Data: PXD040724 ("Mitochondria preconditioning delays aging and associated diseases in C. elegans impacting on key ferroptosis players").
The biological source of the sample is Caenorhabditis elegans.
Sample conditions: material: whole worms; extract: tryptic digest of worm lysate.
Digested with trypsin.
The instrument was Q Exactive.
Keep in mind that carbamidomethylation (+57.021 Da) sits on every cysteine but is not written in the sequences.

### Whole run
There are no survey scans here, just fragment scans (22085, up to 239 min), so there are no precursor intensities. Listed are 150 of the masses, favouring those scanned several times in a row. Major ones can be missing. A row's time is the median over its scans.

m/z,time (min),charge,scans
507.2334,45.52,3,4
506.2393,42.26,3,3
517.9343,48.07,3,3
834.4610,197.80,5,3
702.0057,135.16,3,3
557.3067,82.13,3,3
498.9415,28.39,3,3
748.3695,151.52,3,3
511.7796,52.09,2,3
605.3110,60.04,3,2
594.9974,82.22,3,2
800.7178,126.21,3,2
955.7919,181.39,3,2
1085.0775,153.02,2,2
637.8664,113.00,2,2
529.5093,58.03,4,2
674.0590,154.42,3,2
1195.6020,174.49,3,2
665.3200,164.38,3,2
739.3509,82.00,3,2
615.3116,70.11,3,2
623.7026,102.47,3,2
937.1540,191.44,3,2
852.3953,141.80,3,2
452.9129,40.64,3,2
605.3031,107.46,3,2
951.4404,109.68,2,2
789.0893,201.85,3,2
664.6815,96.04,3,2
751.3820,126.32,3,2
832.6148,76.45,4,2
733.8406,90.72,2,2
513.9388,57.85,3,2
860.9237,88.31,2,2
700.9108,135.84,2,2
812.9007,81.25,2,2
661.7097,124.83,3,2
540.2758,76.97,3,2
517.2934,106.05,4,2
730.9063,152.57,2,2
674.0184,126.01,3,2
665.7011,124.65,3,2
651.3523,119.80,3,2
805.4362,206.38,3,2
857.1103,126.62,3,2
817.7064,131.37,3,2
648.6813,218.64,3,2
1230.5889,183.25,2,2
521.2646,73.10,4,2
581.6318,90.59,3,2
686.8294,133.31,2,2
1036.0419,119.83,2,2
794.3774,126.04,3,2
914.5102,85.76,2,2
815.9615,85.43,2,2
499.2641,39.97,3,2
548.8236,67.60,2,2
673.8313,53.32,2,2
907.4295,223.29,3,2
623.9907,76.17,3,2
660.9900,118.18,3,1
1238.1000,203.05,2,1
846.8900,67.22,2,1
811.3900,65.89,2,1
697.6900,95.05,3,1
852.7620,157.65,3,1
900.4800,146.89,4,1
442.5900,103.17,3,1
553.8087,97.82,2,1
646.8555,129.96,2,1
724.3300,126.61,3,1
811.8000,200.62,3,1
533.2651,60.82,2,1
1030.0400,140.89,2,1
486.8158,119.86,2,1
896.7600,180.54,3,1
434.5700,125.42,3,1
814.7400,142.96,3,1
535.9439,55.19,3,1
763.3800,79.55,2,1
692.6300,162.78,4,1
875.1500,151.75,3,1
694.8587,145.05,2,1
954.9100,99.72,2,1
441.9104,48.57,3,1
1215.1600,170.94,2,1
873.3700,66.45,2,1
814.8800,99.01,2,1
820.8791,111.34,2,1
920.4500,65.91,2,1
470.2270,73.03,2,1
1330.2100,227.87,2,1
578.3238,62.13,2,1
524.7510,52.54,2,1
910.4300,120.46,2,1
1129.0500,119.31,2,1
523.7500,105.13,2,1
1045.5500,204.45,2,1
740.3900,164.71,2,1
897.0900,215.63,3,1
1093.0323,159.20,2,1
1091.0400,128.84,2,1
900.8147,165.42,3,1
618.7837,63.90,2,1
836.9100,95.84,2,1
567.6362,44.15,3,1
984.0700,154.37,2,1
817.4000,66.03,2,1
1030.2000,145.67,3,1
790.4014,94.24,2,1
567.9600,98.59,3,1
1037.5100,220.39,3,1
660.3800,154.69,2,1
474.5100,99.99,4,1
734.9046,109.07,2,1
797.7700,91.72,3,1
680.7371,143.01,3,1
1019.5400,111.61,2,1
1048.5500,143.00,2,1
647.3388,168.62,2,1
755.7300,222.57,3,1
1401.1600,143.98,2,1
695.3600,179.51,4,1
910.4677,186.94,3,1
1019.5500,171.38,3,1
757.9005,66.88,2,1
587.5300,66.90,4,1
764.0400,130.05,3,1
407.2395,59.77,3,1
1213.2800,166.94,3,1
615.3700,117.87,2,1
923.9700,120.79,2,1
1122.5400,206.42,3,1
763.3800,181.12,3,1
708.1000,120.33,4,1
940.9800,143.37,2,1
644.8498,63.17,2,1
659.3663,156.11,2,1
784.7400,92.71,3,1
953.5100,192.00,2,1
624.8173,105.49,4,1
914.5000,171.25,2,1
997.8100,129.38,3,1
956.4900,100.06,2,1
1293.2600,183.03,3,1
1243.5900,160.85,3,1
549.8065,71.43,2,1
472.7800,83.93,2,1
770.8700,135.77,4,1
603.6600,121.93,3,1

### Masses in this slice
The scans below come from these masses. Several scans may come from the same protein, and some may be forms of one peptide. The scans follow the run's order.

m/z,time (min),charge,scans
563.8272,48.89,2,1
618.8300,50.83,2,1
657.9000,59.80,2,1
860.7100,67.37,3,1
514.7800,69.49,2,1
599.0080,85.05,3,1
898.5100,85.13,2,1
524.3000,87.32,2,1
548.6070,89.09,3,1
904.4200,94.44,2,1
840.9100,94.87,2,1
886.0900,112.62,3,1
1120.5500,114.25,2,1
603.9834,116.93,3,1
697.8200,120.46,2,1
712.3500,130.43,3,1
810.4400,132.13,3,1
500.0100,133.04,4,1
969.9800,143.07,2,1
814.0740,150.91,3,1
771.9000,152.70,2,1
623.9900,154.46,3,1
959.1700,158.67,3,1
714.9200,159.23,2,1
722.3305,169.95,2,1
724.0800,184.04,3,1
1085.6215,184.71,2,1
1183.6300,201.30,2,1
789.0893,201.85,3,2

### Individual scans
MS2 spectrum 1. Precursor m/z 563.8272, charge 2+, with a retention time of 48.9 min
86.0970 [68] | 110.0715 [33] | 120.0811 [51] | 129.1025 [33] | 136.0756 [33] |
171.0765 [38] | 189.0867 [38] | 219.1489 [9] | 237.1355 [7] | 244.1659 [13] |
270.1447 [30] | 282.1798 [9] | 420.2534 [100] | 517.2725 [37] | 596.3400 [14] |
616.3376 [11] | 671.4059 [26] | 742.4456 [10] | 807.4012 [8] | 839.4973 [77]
Best hit: STVPASGVIAPK
Assignment confidence: 90%
From: Nuclear Pore complex Protein (npp-9, Q86G90)
Annotated peaks: y2 at 244.1659, y7 at 671.4059, y8 at 742.4456, y9 at 839.4973, y9^2 at 420.2534, b2 at 189.0867, y1-H2O at 129.1025, b2-H2O at 171.0765, b3-H2O at 270.1447, int. IAP at 282.1798, imm. L/I at 86.0970

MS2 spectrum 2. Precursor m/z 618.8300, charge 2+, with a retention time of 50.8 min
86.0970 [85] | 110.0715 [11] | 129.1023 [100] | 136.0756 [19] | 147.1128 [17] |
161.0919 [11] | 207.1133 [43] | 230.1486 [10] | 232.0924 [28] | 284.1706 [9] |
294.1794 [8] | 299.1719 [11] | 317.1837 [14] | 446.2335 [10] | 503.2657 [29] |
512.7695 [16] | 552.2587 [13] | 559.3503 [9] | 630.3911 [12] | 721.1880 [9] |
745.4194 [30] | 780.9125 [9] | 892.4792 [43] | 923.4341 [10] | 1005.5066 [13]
Best hit: SGSIFDAANVKK
Assignment confidence: 99%
From: Nuclear Pore complex Protein (npp-9, Q86G90)
Annotated peaks: y1 at 147.1128, y5 at 559.3503, y6 at 630.3911, y7 at 745.4194, y8 at 892.4792, b3 at 232.0924, y1-H2O at 129.1023, imm. L/I at 86.0970

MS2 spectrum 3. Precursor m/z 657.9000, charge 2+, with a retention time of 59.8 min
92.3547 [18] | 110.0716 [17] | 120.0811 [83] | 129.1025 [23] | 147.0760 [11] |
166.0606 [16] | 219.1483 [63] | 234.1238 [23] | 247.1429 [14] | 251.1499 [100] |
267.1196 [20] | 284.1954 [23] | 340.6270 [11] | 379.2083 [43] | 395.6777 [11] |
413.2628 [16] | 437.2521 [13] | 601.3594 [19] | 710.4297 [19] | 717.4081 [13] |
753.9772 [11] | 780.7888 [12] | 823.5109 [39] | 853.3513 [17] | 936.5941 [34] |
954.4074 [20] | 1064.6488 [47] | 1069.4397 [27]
Best hit: LHQIIHTLLAR
Assignment confidence: 99%
From: Nuclear Pore complex Protein (npp-9, Q86G90)
Annotated peaks: y6 at 710.4297, y7 at 823.5109, y8 at 936.5941, y9 at 1064.6488, y10^2 at 601.3594, b2 at 251.1499, b3 at 379.2083, imm. H at 110.0716

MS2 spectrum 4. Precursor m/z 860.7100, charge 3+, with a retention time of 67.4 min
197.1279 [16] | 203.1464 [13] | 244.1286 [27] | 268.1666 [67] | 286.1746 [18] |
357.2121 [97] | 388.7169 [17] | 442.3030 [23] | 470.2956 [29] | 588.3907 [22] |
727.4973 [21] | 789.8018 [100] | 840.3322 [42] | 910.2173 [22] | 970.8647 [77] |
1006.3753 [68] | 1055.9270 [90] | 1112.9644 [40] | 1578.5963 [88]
Best hit: LTAAIVATCTPECTAAHCTDECK
Assignment confidence: 90%
From: Notch ligand osm-11 (osm-11, O45346)
Annotated peaks: y13 at 1578.5963, y13^2 at 789.8018, y14^2 at 840.3322, y16^2 at 970.8647, y17^2 at 1006.3753, y18^2 at 1055.9270, b3 at 286.1746, b4 at 357.2121, b5 at 470.2956, b2-H2O at 197.1279, b3-H2O at 268.1666, a5 at 442.3030, int. TAA at 244.1286

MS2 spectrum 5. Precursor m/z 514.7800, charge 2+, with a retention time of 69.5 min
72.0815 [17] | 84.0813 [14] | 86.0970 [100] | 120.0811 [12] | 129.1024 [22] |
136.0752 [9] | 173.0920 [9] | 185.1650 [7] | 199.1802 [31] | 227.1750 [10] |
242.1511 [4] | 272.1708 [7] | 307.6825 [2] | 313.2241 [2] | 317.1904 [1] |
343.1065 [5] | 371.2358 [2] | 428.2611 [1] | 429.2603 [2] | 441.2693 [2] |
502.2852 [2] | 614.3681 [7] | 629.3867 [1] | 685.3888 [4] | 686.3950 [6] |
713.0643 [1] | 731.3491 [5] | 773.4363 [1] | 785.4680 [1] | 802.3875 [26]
Best hit: LIADNMVPR
Assignment confidence: 99%
From: Small ribosomal subunit protein uS5m (mrps-5, Q93425)
Annotated peaks: y2 at 272.1708, y3 at 371.2358, y4 at 502.2852, y6 at 731.3491, y7 at 802.3875, b2 at 227.1750, a2 at 199.1802, imm. V at 72.0815, imm. L/I at 86.0970

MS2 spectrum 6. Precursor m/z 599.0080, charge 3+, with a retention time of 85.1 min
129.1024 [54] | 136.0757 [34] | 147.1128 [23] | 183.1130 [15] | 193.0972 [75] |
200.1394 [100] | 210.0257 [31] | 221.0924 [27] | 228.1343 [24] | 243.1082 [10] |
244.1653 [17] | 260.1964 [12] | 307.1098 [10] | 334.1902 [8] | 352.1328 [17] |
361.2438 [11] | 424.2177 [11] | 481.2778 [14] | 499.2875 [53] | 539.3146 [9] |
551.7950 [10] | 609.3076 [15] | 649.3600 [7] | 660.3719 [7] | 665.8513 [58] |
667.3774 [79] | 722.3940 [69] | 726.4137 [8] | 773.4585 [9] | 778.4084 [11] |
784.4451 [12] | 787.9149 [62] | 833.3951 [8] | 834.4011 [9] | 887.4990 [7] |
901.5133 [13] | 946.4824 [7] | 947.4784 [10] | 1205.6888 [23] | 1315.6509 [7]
Best hit: NIFSKPSILQPAPGTPK
Assignment confidence: 90%
From: Nuclear Pore complex Protein (npp-9, Q86G90)
Annotated peaks: y1 at 147.1128, y2 at 244.1653, y5 at 499.2875, y7 at 667.3774, y7^2 at 334.1902, y12 at 1205.6888, y15^2 at 784.4451, b2 at 228.1343, b8 at 887.4990, y1-H2O at 129.1024, y5-H2O at 481.2778, y8-NH3 at 778.4084, a2 at 200.1394, int. PAPGT at 424.2177, int. PSILQ at 539.3146

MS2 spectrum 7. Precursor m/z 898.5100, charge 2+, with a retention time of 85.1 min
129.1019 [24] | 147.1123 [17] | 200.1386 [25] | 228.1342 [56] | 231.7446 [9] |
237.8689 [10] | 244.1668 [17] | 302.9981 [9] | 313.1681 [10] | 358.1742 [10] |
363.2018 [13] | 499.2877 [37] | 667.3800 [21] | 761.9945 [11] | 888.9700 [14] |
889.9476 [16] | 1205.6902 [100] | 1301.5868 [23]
Best hit: NIFSKPSILQPAPGTPK as its M+1 isotope
Assignment confidence: 90%
From: Nuclear Pore complex Protein (npp-9, Q86G90)
Annotated peaks: y1 at 147.1123, y2 at 244.1668, y5 at 499.2877, y7 at 667.3800, y12 at 1205.6902, b2 at 228.1342, y1-H2O at 129.1019, b3-NH3 at 358.1742, a2 at 200.1386, int. FSK at 363.2018

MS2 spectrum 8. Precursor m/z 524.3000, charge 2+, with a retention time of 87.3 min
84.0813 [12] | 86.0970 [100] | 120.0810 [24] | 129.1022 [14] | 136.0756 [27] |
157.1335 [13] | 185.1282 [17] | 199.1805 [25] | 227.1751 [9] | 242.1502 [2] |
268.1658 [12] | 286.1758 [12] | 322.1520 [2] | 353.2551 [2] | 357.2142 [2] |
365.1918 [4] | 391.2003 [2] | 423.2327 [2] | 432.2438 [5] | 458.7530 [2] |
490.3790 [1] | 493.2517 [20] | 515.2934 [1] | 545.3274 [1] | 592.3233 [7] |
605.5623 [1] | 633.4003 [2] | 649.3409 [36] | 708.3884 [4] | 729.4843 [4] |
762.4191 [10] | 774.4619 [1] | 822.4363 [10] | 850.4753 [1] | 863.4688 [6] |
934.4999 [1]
Best hit: LATLGVGGFGR
Assignment confidence: 99%
From: cGMP-dependent protein kinase egl-4 (egl-4, O76360)
Annotated peaks: y5 at 493.2517, y6 at 592.3233, y7 at 649.3409, y8 at 762.4191, y9 at 863.4688, y9^2 at 432.2438, y10 at 934.4999, b2 at 185.1282, b3 at 286.1758, y9-H2O^2 at 423.2327, y10-H2O^2 at 458.7530, b3-H2O at 268.1658, a2 at 157.1335, precursor-H2O^2 at 515.2934, imm. L/I at 86.0970, imm. F at 120.0810

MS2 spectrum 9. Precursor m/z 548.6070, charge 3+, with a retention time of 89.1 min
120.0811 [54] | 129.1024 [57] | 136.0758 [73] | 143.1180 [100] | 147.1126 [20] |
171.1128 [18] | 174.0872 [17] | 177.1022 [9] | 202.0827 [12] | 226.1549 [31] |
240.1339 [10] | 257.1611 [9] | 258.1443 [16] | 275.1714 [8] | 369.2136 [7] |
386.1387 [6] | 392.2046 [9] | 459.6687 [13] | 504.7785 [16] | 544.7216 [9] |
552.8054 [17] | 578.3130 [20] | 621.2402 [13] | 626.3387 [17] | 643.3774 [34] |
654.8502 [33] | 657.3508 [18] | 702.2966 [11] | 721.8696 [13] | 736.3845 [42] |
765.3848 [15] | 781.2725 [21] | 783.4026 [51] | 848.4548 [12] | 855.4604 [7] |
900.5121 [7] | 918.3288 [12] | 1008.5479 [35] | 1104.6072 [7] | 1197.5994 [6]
Best hit: NSESAFPKPTFSFGK
Assignment confidence: 99%
From: Nuclear Pore complex Protein (npp-9, Q86G90)
Annotated peaks: y1 at 147.1126, y7 at 783.4026, y7^2 at 392.2046, y9 at 1008.5479, y9^2 at 504.7785, y10^2 at 578.3130, y12^2 at 657.3508, y13^2 at 721.8696, y14^2 at 765.3848, b2 at 202.0827, y1-H2O at 129.1024, a2 at 174.0872, imm. F at 120.0811

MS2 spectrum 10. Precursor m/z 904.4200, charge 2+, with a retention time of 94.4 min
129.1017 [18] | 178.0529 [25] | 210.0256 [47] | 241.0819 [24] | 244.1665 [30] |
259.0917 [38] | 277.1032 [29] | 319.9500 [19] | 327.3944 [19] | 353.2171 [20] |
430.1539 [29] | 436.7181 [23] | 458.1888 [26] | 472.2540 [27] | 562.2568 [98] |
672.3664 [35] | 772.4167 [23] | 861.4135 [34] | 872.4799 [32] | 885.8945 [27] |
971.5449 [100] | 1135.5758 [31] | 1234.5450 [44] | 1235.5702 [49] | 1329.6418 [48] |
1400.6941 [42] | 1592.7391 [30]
Best hit: SRVESISLVNEDAMEE
Assignment confidence: 90%
From: Pre-rRNA-processing protein TSR1 homolog (tag-151, Q19329)
Annotated peaks: y2 at 277.1032, b4 at 472.2540, b6 at 672.3664, b8 at 872.4799, b9 at 971.5449, b12 at 1329.6418, b13 at 1400.6941, y2-H2O at 259.0917, int. NEDA at 430.1539, int. VNED at 458.1888

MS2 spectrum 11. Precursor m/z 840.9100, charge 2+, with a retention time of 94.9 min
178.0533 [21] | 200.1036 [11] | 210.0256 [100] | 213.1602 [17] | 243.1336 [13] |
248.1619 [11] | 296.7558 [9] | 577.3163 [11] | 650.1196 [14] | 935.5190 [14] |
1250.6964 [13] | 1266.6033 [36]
Best hit: TALESDESSAISEITK
Assignment confidence: 90%
From: GRIP domain-containing protein (golg-4, A0A3P6PCP8)
Annotated peaks: y2 at 248.1619, y5 at 577.3163, y9 at 935.5190, y12 at 1266.6033

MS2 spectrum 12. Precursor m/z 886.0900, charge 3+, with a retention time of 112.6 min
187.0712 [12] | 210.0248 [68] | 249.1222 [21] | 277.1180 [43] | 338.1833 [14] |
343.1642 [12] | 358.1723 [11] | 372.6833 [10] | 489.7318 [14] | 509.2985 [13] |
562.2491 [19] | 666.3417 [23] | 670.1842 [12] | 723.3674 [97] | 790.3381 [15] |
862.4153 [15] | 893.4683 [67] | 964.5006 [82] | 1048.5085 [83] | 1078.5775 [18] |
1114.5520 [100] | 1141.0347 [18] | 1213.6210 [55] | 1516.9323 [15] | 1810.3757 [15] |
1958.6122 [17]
Best hit: EFVGEPMGDKEVTCIAGIGPTYGTK
Assignment confidence: 90%
From: Barrier-to-autointegration factor 1 (baf-1, Q03565)
Annotated peaks: y6 at 666.3417, y7 at 723.3674, y9 at 893.4683, y10 at 964.5006, y22^2 at 1141.0347, b2 at 277.1180, b5 at 562.2491, b7 at 790.3381, b3-H2O at 358.1723, a2 at 249.1222, int. GE at 187.0712

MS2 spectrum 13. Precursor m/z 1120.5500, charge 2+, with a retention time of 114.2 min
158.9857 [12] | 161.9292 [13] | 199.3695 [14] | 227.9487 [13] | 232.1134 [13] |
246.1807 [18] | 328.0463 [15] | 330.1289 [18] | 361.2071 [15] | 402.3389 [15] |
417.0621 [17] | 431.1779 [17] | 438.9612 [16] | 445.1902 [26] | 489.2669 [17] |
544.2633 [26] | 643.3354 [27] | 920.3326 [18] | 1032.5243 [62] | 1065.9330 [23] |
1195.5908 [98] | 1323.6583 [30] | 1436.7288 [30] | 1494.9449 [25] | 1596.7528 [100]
Best hit: LTDDVVCLQYSTNQLQDVK as its M+1 isotope
Assignment confidence: 99%
From: Signal recognition particle 9 kDa protein (ZK512.4, P34642)
Annotated peaks: y2 at 246.1807, y3 at 361.2071, y4 at 489.2669, y9 at 1032.5243, y10 at 1195.5908, y11 at 1323.6583, y12 at 1436.7288, y13 at 1596.7528, b4 at 445.1902, b5 at 544.2633, b6 at 643.3354, int. DDV at 330.1289, int. TDDV at 431.1779

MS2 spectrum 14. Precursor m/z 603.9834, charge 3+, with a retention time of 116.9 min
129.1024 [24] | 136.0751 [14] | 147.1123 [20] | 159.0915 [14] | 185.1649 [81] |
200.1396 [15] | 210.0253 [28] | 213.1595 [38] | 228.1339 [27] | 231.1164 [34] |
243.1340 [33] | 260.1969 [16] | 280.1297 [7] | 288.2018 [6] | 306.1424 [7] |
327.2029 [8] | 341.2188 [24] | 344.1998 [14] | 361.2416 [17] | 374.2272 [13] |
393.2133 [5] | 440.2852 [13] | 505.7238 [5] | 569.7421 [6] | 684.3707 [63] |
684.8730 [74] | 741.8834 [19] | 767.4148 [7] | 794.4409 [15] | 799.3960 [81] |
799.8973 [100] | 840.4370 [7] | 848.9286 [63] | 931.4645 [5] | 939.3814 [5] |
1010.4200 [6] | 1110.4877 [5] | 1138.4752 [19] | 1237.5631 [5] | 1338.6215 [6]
Best hit: IVDDFREEFAQVTLK
Assignment confidence: 99%
From: cGMP-dependent protein kinase egl-4 (egl-4, O76360)
Annotated peaks: y1 at 147.1123, y2 at 260.1969, y3 at 361.2416, y11^2 at 684.3707, y12^2 at 741.8834, y13^2 at 799.3960, y14^2 at 848.9286, b2 at 213.1595, y1-H2O at 129.1024, a2 at 185.1649, int. QV-CO at 200.1396, int. QV at 228.1339, y11^2 iso1 at 684.8730, y13^2 iso1 at 799.8973

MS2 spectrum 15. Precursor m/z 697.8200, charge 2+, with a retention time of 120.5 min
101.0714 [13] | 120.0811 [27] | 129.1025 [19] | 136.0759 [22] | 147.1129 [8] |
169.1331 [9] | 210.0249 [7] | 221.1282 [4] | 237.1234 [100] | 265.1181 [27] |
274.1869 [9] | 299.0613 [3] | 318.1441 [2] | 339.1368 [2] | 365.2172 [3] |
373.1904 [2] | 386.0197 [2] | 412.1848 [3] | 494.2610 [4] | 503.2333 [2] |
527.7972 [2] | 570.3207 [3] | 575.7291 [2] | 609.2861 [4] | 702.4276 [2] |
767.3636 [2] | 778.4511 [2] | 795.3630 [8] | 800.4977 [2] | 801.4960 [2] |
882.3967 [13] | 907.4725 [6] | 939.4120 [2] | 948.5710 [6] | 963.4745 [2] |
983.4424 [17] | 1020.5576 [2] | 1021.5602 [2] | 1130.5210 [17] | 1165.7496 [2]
Best hit: TYFTSWDEFAK
Assignment confidence: 99%
From: Signal recognition particle 9 kDa protein (ZK512.4, P34642)
Annotated peaks: y1 at 147.1129, y3 at 365.2172, y4 at 494.2610, y5 at 609.2861, y6 at 795.3630, y7 at 882.3967, y8 at 983.4424, y9 at 1130.5210, b2 at 265.1181, b3 at 412.1848, y1-H2O at 129.1025, a2 at 237.1234, imm. F at 120.0811, imm. Y at 136.0759

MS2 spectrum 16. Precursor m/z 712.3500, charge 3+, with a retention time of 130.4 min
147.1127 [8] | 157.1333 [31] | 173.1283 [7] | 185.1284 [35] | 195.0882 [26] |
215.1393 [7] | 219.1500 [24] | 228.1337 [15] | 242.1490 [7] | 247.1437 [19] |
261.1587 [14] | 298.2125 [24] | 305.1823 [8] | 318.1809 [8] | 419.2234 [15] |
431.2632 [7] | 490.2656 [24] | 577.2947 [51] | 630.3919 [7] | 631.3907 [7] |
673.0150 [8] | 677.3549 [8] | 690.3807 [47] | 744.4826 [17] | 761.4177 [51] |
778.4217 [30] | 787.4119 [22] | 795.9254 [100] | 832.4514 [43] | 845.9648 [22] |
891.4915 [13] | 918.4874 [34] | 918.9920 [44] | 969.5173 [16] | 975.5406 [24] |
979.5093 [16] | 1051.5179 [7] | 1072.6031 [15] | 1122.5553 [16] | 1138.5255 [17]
Best hit: SVFGSGFTSGGATFAALSANSAK
Assignment confidence: 90%
From: Nuclear Pore complex Protein (npp-9, Q86G90)
Annotated peaks: y1 at 147.1127, y3 at 305.1823, y4 at 419.2234, y5 at 490.2656, y6 at 577.2947, y7 at 690.3807, y8 at 761.4177, y9 at 832.4514, y10 at 979.5093, b13-H2O at 1138.5255

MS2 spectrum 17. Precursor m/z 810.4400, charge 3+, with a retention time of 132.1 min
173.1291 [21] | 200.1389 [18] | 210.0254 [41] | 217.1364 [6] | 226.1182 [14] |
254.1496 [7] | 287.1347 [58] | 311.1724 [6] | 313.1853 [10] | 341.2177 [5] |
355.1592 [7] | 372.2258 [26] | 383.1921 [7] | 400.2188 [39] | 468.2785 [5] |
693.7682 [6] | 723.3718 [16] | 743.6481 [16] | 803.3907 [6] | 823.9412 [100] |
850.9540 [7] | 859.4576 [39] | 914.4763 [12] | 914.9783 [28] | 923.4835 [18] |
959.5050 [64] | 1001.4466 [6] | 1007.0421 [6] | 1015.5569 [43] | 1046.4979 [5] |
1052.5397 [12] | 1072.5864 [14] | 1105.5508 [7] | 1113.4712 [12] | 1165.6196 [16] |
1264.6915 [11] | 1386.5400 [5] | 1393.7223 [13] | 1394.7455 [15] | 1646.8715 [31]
Best hit: TANIIAQAPGVEVLTLDRESFGK
Assignment confidence: 90%
From: cGMP-dependent protein kinase egl-4 (egl-4, O76360)
Annotated peaks: y6 at 723.3718, y9 at 1052.5397, y12 at 1393.7223, y15 at 1646.8715, y15^2 at 823.9412, y16^2 at 859.4576, y17^2 at 923.4835, y19^2 at 1015.5569, b3 at 287.1347, b4 at 400.2188, b12 at 1165.6196, b13 at 1264.6915, y16-NH3^2 at 850.9540, y17-H2O^2 at 914.4763, y17-NH3^2 at 914.9783, y19-NH3^2 at 1007.0421, b4-NH3 at 383.1921, a4 at 372.2258, int. APG at 226.1182, int. PGV at 254.1496, int. IAQ at 313.1853, int. NII at 341.2177

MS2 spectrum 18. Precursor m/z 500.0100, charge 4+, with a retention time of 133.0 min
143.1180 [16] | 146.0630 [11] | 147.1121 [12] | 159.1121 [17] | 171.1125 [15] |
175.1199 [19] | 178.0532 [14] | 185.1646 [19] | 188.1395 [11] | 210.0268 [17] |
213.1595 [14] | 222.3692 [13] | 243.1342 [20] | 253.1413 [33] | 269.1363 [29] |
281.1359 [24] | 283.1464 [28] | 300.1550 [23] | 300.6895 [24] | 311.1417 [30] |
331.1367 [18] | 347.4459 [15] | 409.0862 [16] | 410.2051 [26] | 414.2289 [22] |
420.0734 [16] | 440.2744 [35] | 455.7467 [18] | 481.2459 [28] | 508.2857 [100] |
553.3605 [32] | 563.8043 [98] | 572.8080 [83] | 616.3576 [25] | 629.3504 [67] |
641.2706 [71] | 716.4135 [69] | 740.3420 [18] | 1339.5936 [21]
Best hit: FYVACVLEGLEYLHRK
Assignment confidence: 90%
From: cGMP-dependent protein kinase egl-4 (egl-4, O76360)
Annotated peaks: y1 at 147.1121, y3 at 440.2744, y4 at 553.3605, y5 at 716.4135, y8^2 at 508.2857, y9^2 at 572.8080, y10^2 at 629.3504, b2 at 311.1417, b3 at 410.2051, b4 at 481.2459, b5 at 641.2706, b6 at 740.3420, y6-H2O^2 at 414.2289, y9-H2O^2 at 563.8043, a2 at 283.1464, int. VA-CO at 143.1180, int. VA at 171.1125, int. VL-CO at 185.1646, int. VL at 213.1595, int. LE at 243.1342, int. LEG at 300.1550

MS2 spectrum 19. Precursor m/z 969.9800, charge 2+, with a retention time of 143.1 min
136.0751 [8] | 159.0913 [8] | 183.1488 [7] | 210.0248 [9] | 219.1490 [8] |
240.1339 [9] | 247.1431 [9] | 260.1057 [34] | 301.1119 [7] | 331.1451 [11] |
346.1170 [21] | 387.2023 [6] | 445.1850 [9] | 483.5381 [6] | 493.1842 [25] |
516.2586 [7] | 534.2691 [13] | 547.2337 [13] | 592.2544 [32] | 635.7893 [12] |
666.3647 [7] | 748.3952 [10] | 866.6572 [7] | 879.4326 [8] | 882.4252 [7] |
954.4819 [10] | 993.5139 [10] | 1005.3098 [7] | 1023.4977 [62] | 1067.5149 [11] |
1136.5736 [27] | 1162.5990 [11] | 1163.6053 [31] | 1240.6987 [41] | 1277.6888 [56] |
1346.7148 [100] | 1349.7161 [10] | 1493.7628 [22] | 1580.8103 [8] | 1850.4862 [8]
Best hit: VCANFPILGSMTIQQMK as its M+1 isotope
Assignment confidence: 99%
From: Nuclear Pore complex Protein (npp-9, Q86G90)
Annotated peaks: y4 at 534.2691, y6 at 748.3952, y7 at 879.4326, y9 at 1023.4977, y10 at 1136.5736, y12 at 1346.7148, y13 at 1493.7628, b2 at 260.1057, b3 at 331.1451, b4 at 445.1850, b5 at 592.2544, y4-H2O at 516.2586, b9-H2O at 954.4819, int. CAN at 346.1170, int. CANF at 493.1842

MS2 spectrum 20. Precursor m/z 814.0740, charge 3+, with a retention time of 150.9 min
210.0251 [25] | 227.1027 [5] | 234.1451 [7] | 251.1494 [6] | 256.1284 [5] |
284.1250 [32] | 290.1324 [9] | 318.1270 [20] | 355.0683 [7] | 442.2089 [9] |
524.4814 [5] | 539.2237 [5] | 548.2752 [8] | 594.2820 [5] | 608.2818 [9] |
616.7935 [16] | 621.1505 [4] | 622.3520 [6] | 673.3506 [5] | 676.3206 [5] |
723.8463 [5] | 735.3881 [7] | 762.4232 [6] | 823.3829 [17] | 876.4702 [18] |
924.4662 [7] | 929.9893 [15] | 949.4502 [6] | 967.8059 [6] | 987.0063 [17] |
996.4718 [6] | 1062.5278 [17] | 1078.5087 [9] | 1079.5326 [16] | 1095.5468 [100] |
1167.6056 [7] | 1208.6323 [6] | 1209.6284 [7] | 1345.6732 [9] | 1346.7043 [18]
Best hit: GPEWNANNLVHLPGFGDFQISK
Assignment confidence: 90%
From: Pre-rRNA-processing protein TSR1 homolog (tag-151, Q19329)
Annotated peaks: y2 at 234.1451, y5 at 622.3520, y10 at 1095.5468, y10^2 at 548.2752, y11 at 1208.6323, y12^2 at 673.3506, b3 at 284.1250, b11^2 at 616.7935, b12 at 1345.6732, b10-NH3 at 1078.5087, b11-NH3^2 at 608.2818, a3 at 256.1284, int. PE at 227.1027, int. HL at 251.1494, y11 iso1 at 1209.6284

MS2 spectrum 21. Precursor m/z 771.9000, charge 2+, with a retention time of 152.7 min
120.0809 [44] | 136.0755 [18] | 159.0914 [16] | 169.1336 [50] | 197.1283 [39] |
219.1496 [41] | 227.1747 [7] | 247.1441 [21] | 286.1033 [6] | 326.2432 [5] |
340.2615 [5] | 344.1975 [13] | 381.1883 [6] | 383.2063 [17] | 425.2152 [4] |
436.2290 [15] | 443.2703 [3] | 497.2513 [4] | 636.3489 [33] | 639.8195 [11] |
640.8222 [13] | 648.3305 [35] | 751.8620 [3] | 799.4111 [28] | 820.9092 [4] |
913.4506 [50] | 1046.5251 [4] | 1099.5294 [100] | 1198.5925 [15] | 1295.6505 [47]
Best hit: VFPVWNYSIFNR as its M+1 isotope
Assignment confidence: 99%
From: Pre-rRNA-processing protein TSR1 homolog (tag-151, Q19329)
Annotated peaks: y3 at 436.2290, y5 at 636.3489, y6 at 799.4111, y7 at 913.4506, y8 at 1099.5294, y9 at 1198.5925, y10 at 1295.6505, y10^2 at 648.3305, b2 at 247.1441, b3 at 344.1975, b4 at 443.2703, y10-NH3^2 at 639.8195, a2 at 219.1496, int. PV-CO at 169.1336, int. PV at 197.1283, int. PVW at 383.2063, int. PVWN at 497.2513, imm. F at 120.0809, imm. Y at 136.0755, imm. W at 159.0914

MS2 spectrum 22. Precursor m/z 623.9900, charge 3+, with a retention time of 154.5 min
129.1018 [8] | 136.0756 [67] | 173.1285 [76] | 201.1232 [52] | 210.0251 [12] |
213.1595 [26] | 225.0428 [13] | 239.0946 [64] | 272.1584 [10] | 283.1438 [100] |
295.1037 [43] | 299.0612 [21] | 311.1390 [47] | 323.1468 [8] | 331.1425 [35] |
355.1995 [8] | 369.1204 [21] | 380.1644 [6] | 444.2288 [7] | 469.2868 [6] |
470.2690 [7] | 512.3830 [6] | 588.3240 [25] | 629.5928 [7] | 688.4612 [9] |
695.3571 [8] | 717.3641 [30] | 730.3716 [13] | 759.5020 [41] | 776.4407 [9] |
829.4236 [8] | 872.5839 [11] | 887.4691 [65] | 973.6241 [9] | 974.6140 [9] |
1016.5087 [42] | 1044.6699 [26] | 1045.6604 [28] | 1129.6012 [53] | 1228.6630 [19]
Best hit: FYVACVLEGLEYLHR as its M+1 isotope
Assignment confidence: 99%
From: cGMP-dependent protein kinase egl-4 (egl-4, O76360)
Annotated peaks: y4 at 588.3240, y5 at 717.3641, y7 at 887.4691, y8 at 1016.5087, y9 at 1129.6012, y10 at 1228.6630, y12^2 at 730.3716, b2 at 311.1390, a2 at 283.1438, int. VL at 213.1595, int. VAC at 331.1425, int. ACVL at 444.2288, imm. Y at 136.0756

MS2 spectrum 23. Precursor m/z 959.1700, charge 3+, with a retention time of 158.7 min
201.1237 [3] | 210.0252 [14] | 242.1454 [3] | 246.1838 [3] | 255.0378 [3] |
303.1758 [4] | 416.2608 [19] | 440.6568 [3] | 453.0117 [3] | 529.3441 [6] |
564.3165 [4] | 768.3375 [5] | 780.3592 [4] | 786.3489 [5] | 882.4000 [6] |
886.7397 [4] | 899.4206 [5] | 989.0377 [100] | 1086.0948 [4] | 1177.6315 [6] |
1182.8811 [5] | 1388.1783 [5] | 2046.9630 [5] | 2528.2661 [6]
Best hit: DANPLGSMIPPQQLQQQQQMLILQR
Assignment confidence: 60%
From: Nuclear Pore complex Protein (npp-9, Q86G90), if the peptide is right
Annotated peaks: y2 at 303.1758, y3 at 416.2608, y4 at 529.3441, y16^2 at 989.0377, b8 at 786.3489, b9 at 899.4206, b8-H2O at 768.3375, b9-NH3 at 882.4000, int. PPQQL at 564.3165

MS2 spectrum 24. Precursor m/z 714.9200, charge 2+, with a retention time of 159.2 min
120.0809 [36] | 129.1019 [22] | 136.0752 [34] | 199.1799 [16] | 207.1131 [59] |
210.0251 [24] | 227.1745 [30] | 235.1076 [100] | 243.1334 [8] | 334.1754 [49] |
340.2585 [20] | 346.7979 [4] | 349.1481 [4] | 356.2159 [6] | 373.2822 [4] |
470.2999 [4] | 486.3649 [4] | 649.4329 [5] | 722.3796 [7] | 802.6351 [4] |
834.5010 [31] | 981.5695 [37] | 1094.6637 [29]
Best hit: AYVLFGQYLLLK as its M+1 isotope
Assignment confidence: 99%
From: Barrier-to-autointegration factor 1 (baf-1, Q03565)
Annotated peaks: y3 at 373.2822, y4 at 486.3649, y5 at 649.4329, y7 at 834.5010, y8 at 981.5695, y9 at 1094.6637, b2 at 235.1076, b3 at 334.1754, y1-H2O at 129.1019, a2 at 207.1131, int. LL-CO at 199.1799, int. LL at 227.1745, int. LLL at 340.2585, int. GQY at 349.1481, imm. F at 120.0809, imm. Y at 136.0752

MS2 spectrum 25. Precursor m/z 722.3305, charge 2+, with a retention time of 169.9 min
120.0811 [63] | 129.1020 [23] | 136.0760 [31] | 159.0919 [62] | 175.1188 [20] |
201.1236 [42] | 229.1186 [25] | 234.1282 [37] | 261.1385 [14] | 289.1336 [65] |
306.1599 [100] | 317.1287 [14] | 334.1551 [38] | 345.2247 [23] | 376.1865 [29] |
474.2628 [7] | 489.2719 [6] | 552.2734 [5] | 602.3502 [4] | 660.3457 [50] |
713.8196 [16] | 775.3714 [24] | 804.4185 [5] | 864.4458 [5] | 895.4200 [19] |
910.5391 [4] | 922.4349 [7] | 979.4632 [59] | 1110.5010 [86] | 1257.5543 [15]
Best hit: WFMGFDWEGLR
Assignment confidence: 99%
From: cGMP-dependent protein kinase egl-4 (egl-4, O76360)
Annotated peaks: y1 at 175.1188, y3 at 345.2247, y4 at 474.2628, y5 at 660.3457, y6 at 775.3714, y7 at 922.4349, y8 at 979.4632, y9 at 1110.5010, b2 at 334.1551, a2 at 306.1599, precursor-NH3^2 at 713.8196, imm. F at 120.0811, imm. W at 159.0919
Further peaks fit a co-eluting peptide: DIFLIVNGLANVGSQANYQK, charge 3, m/z 722.05; its peaks: b2 at 229.1186, b3 at 376.1865, b4 at 489.2719, y4 at 552.2734, b5 at 602.3502, y8 at 895.4200

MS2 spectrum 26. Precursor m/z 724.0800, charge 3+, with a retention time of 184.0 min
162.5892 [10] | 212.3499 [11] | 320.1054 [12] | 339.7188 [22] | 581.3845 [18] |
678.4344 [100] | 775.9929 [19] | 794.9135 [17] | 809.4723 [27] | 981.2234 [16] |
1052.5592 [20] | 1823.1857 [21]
Best hit: AGLVELPDLGSPLVMPPVLPR
Assignment confidence: 60%
From: Notch ligand osm-11 (osm-11, O45346), if the peptide is right
Annotated peaks: y5 at 581.3845, y6 at 678.4344, y6^2 at 339.7188, y7 at 809.4723, b11 at 1052.5592

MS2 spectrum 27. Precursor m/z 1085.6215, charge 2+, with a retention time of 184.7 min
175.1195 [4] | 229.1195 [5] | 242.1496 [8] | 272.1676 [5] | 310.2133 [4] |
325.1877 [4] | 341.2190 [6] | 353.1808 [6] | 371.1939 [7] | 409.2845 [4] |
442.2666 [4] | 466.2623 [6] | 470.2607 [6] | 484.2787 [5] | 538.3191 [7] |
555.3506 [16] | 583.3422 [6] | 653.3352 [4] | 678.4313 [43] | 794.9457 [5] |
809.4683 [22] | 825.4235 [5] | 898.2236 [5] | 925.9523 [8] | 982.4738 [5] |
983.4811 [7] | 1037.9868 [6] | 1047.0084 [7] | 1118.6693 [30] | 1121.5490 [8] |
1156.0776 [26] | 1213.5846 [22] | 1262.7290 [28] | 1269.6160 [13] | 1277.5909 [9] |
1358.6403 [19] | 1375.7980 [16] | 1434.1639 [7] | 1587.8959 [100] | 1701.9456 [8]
Best hit: AGLVELPDLGSPLVMPPVLPR
Assignment confidence: 99%
From: Notch ligand osm-11 (osm-11, O45346)
Annotated peaks: y1 at 175.1195, y2 at 272.1676, y6 at 678.4313, y7 at 809.4683, y10 at 1118.6693, y12 at 1262.7290, y13 at 1375.7980, y15 at 1587.8959, b3 at 242.1496, b4 at 341.2190, b5 at 470.2607, b6 at 583.3422, a5 at 442.2666, a6 at 555.3506, int. VE at 229.1195, int. PLV at 310.2133

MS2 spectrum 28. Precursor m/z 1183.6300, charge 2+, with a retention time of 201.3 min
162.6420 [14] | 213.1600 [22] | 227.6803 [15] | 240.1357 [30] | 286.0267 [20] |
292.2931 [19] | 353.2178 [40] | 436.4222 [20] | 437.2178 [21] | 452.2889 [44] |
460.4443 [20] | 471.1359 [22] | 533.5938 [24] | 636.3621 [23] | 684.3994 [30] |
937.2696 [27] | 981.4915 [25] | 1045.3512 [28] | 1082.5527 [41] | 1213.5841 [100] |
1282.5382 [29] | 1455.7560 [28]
Best hit: IVASVVDVQQLMTMQFDSLIK as its M+1 isotope
Assignment confidence: 85%
From: Nuclear Pore complex Protein (npp-9, Q86G90)
Annotated peaks: y8 at 981.4915, y9 at 1082.5527, y10 at 1213.5841, b2 at 213.1600, b7 at 684.3994, b4-H2O at 353.2178, b5-H2O at 452.2889

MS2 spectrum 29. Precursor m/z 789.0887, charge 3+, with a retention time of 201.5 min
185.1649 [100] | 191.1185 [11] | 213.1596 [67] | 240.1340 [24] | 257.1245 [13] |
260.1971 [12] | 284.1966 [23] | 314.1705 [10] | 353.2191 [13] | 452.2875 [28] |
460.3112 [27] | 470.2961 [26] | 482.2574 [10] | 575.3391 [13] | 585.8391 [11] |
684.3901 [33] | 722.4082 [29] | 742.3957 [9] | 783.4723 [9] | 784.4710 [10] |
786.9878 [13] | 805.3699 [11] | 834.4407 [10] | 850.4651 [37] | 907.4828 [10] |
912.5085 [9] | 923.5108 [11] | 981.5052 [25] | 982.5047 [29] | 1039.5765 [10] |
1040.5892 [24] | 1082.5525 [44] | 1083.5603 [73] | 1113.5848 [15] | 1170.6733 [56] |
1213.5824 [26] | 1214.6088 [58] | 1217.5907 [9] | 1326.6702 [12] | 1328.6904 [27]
Best hit: IVASVVDVQQLMTMQFDSLIK
Assignment confidence: 99%
From: Nuclear Pore complex Protein (npp-9, Q86G90)
Annotated peaks: y2 at 260.1971, y4 at 460.3112, y5 at 575.3391, y6 at 722.4082, y7 at 850.4651, y8 at 981.5052, y9 at 1082.5525, y10 at 1213.5824, y11 at 1326.6702, b2 at 213.1596, b3 at 284.1966, b5 at 470.2961, b7 at 684.3901, b10 at 1039.5765, b4-H2O at 353.2191, b5-H2O at 452.2875, a2 at 185.1649, int. QQ at 257.1245, int. VVD at 314.1705, y8 iso1 at 982.5047

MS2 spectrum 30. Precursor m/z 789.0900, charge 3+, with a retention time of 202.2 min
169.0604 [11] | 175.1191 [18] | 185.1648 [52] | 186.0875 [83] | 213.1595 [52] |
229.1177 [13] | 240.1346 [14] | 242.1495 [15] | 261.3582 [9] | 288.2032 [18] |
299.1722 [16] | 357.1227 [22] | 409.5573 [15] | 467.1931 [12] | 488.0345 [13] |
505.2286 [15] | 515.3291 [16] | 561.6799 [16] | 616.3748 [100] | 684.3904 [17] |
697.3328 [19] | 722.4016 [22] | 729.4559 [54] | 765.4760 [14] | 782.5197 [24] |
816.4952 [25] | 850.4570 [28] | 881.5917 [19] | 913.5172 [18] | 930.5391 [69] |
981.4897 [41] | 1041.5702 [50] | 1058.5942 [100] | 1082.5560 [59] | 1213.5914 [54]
Same precursor as scan 29. The peaks in common include scan 29's b2, b7, y6, y7, y8, y9 and y10.
Best hit: IVASVVDVQQLMTMQFDSLIK
Assignment confidence: 90%
From: Nuclear Pore complex Protein (npp-9, Q86G90)
Annotated peaks: y6 at 722.4016, y7 at 850.4570, y8 at 981.4897, y9 at 1082.5560, y10 at 1213.5914, b2 at 213.1595, b7 at 684.3904, a2 at 185.1648
Further peaks fit a co-eluting peptide: GQLQYVEIFDIGANSITNILR, charge 3, m/z 788.76; its peaks: y1 at 175.1191, b2 at 186.0875, y2 at 288.2032, b3 at 299.1722, y4 at 515.3291, y5 at 616.3748, y6 at 729.4559, y7 at 816.4952, y8 at 930.5391, y10 at 1058.5942

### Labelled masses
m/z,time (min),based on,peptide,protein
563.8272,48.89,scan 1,STVPASGVIAPK,npp-9
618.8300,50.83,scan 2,SGSIFDAANVKK,npp-9
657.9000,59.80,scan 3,LHQIIHTLLAR,npp-9
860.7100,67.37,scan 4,LTAAIVATCTPECTAAHCTDECK,osm-11
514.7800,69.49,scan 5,LIADNMVPR,mrps-5
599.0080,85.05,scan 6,NIFSKPSILQPAPGTPK,npp-9
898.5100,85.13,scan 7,NIFSKPSILQPAPGTPK as its M+1 isotope,npp-9
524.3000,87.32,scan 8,LATLGVGGFGR,egl-4
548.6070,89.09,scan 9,NSESAFPKPTFSFGK,npp-9
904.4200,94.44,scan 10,SRVESISLVNEDAMEE,tag-151
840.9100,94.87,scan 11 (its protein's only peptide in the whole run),TALESDESSAISEITK,golg-4 (rests on one peptide)
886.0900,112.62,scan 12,EFVGEPMGDKEVTCIAGIGPTYGTK,baf-1
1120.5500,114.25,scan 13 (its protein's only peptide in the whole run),LTDDVVCLQYSTNQLQDVK as its M+1 isotope,ZK512.4 (rests on one peptide)
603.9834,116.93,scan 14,IVDDFREEFAQVTLK,egl-4
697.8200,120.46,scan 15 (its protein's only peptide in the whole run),TYFTSWDEFAK,ZK512.4 (rests on one peptide)
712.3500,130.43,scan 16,SVFGSGFTSGGATFAALSANSAK,npp-9
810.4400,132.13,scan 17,TANIIAQAPGVEVLTLDRESFGK,egl-4
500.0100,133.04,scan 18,FYVACVLEGLEYLHRK,egl-4
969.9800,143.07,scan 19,VCANFPILGSMTIQQMK as its M+1 isotope,npp-9
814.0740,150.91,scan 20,GPEWNANNLVHLPGFGDFQISK,tag-151
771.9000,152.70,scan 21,VFPVWNYSIFNR as its M+1 isotope,tag-151
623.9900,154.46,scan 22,FYVACVLEGLEYLHR as its M+1 isotope,egl-4
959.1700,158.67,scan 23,DANPLGSMIPPQQLQQQQQMLILQR (uncertain),"npp-9, if the peptide is right"
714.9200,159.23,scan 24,AYVLFGQYLLLK as its M+1 isotope,baf-1
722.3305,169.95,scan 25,WFMGFDWEGLR,egl-4
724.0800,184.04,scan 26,AGLVELPDLGSPLVMPPVLPR (uncertain),"osm-11, if the peptide is right"
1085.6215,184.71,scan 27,AGLVELPDLGSPLVMPPVLPR,osm-11
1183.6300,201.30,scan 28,IVASVVDVQQLMTMQFDSLIK as its M+1 isotope,npp-9
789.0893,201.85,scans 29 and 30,IVASVVDVQQLMTMQFDSLIK,npp-9

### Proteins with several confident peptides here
- Scans 1, 2, 3, 6, 7, 9, 16, 19, 28, 29 and 30: 8 peptides of Nuclear Pore complex Protein (npp-9, Q86G90). These scans cover residues 11-31, 76-86, 168-179, 349-365, 495-511, 631-645 and 668-702 of its 884 residues. Scan 23 may belong here too.
- Scans 4 and 27: 2 peptides of Notch ligand osm-11 (osm-11, O45346). These scans cover residues 76-96 and 128-150 of its 189 residues. Scan 26 may belong here too.
- Scans 8, 14, 17, 18, 22 and 25: 6 peptides of cGMP-dependent protein kinase egl-4 (egl-4, O76360). These scans cover residues 400-422, 453-467, 472-482, 572-587 and 728-738 of its 780 residues.
- Scans 10, 20 and 21: 3 peptides of Pre-rRNA-processing protein TSR1 homolog (tag-151, Q19329). These scans cover residues 279-300, 748-759 and 770-785 of its 785 residues.
- Scans 12 and 24: 2 peptides of Barrier-to-autointegration factor 1 (baf-1, Q03565). These scans cover residues 9-33 and 42-53 of its 89 residues.
- Scans 13 and 15: 2 peptides of Signal recognition particle 9 kDa protein (ZK512.4, P34642). These scans cover residues 2-12 and 42-60 of its 76 residues.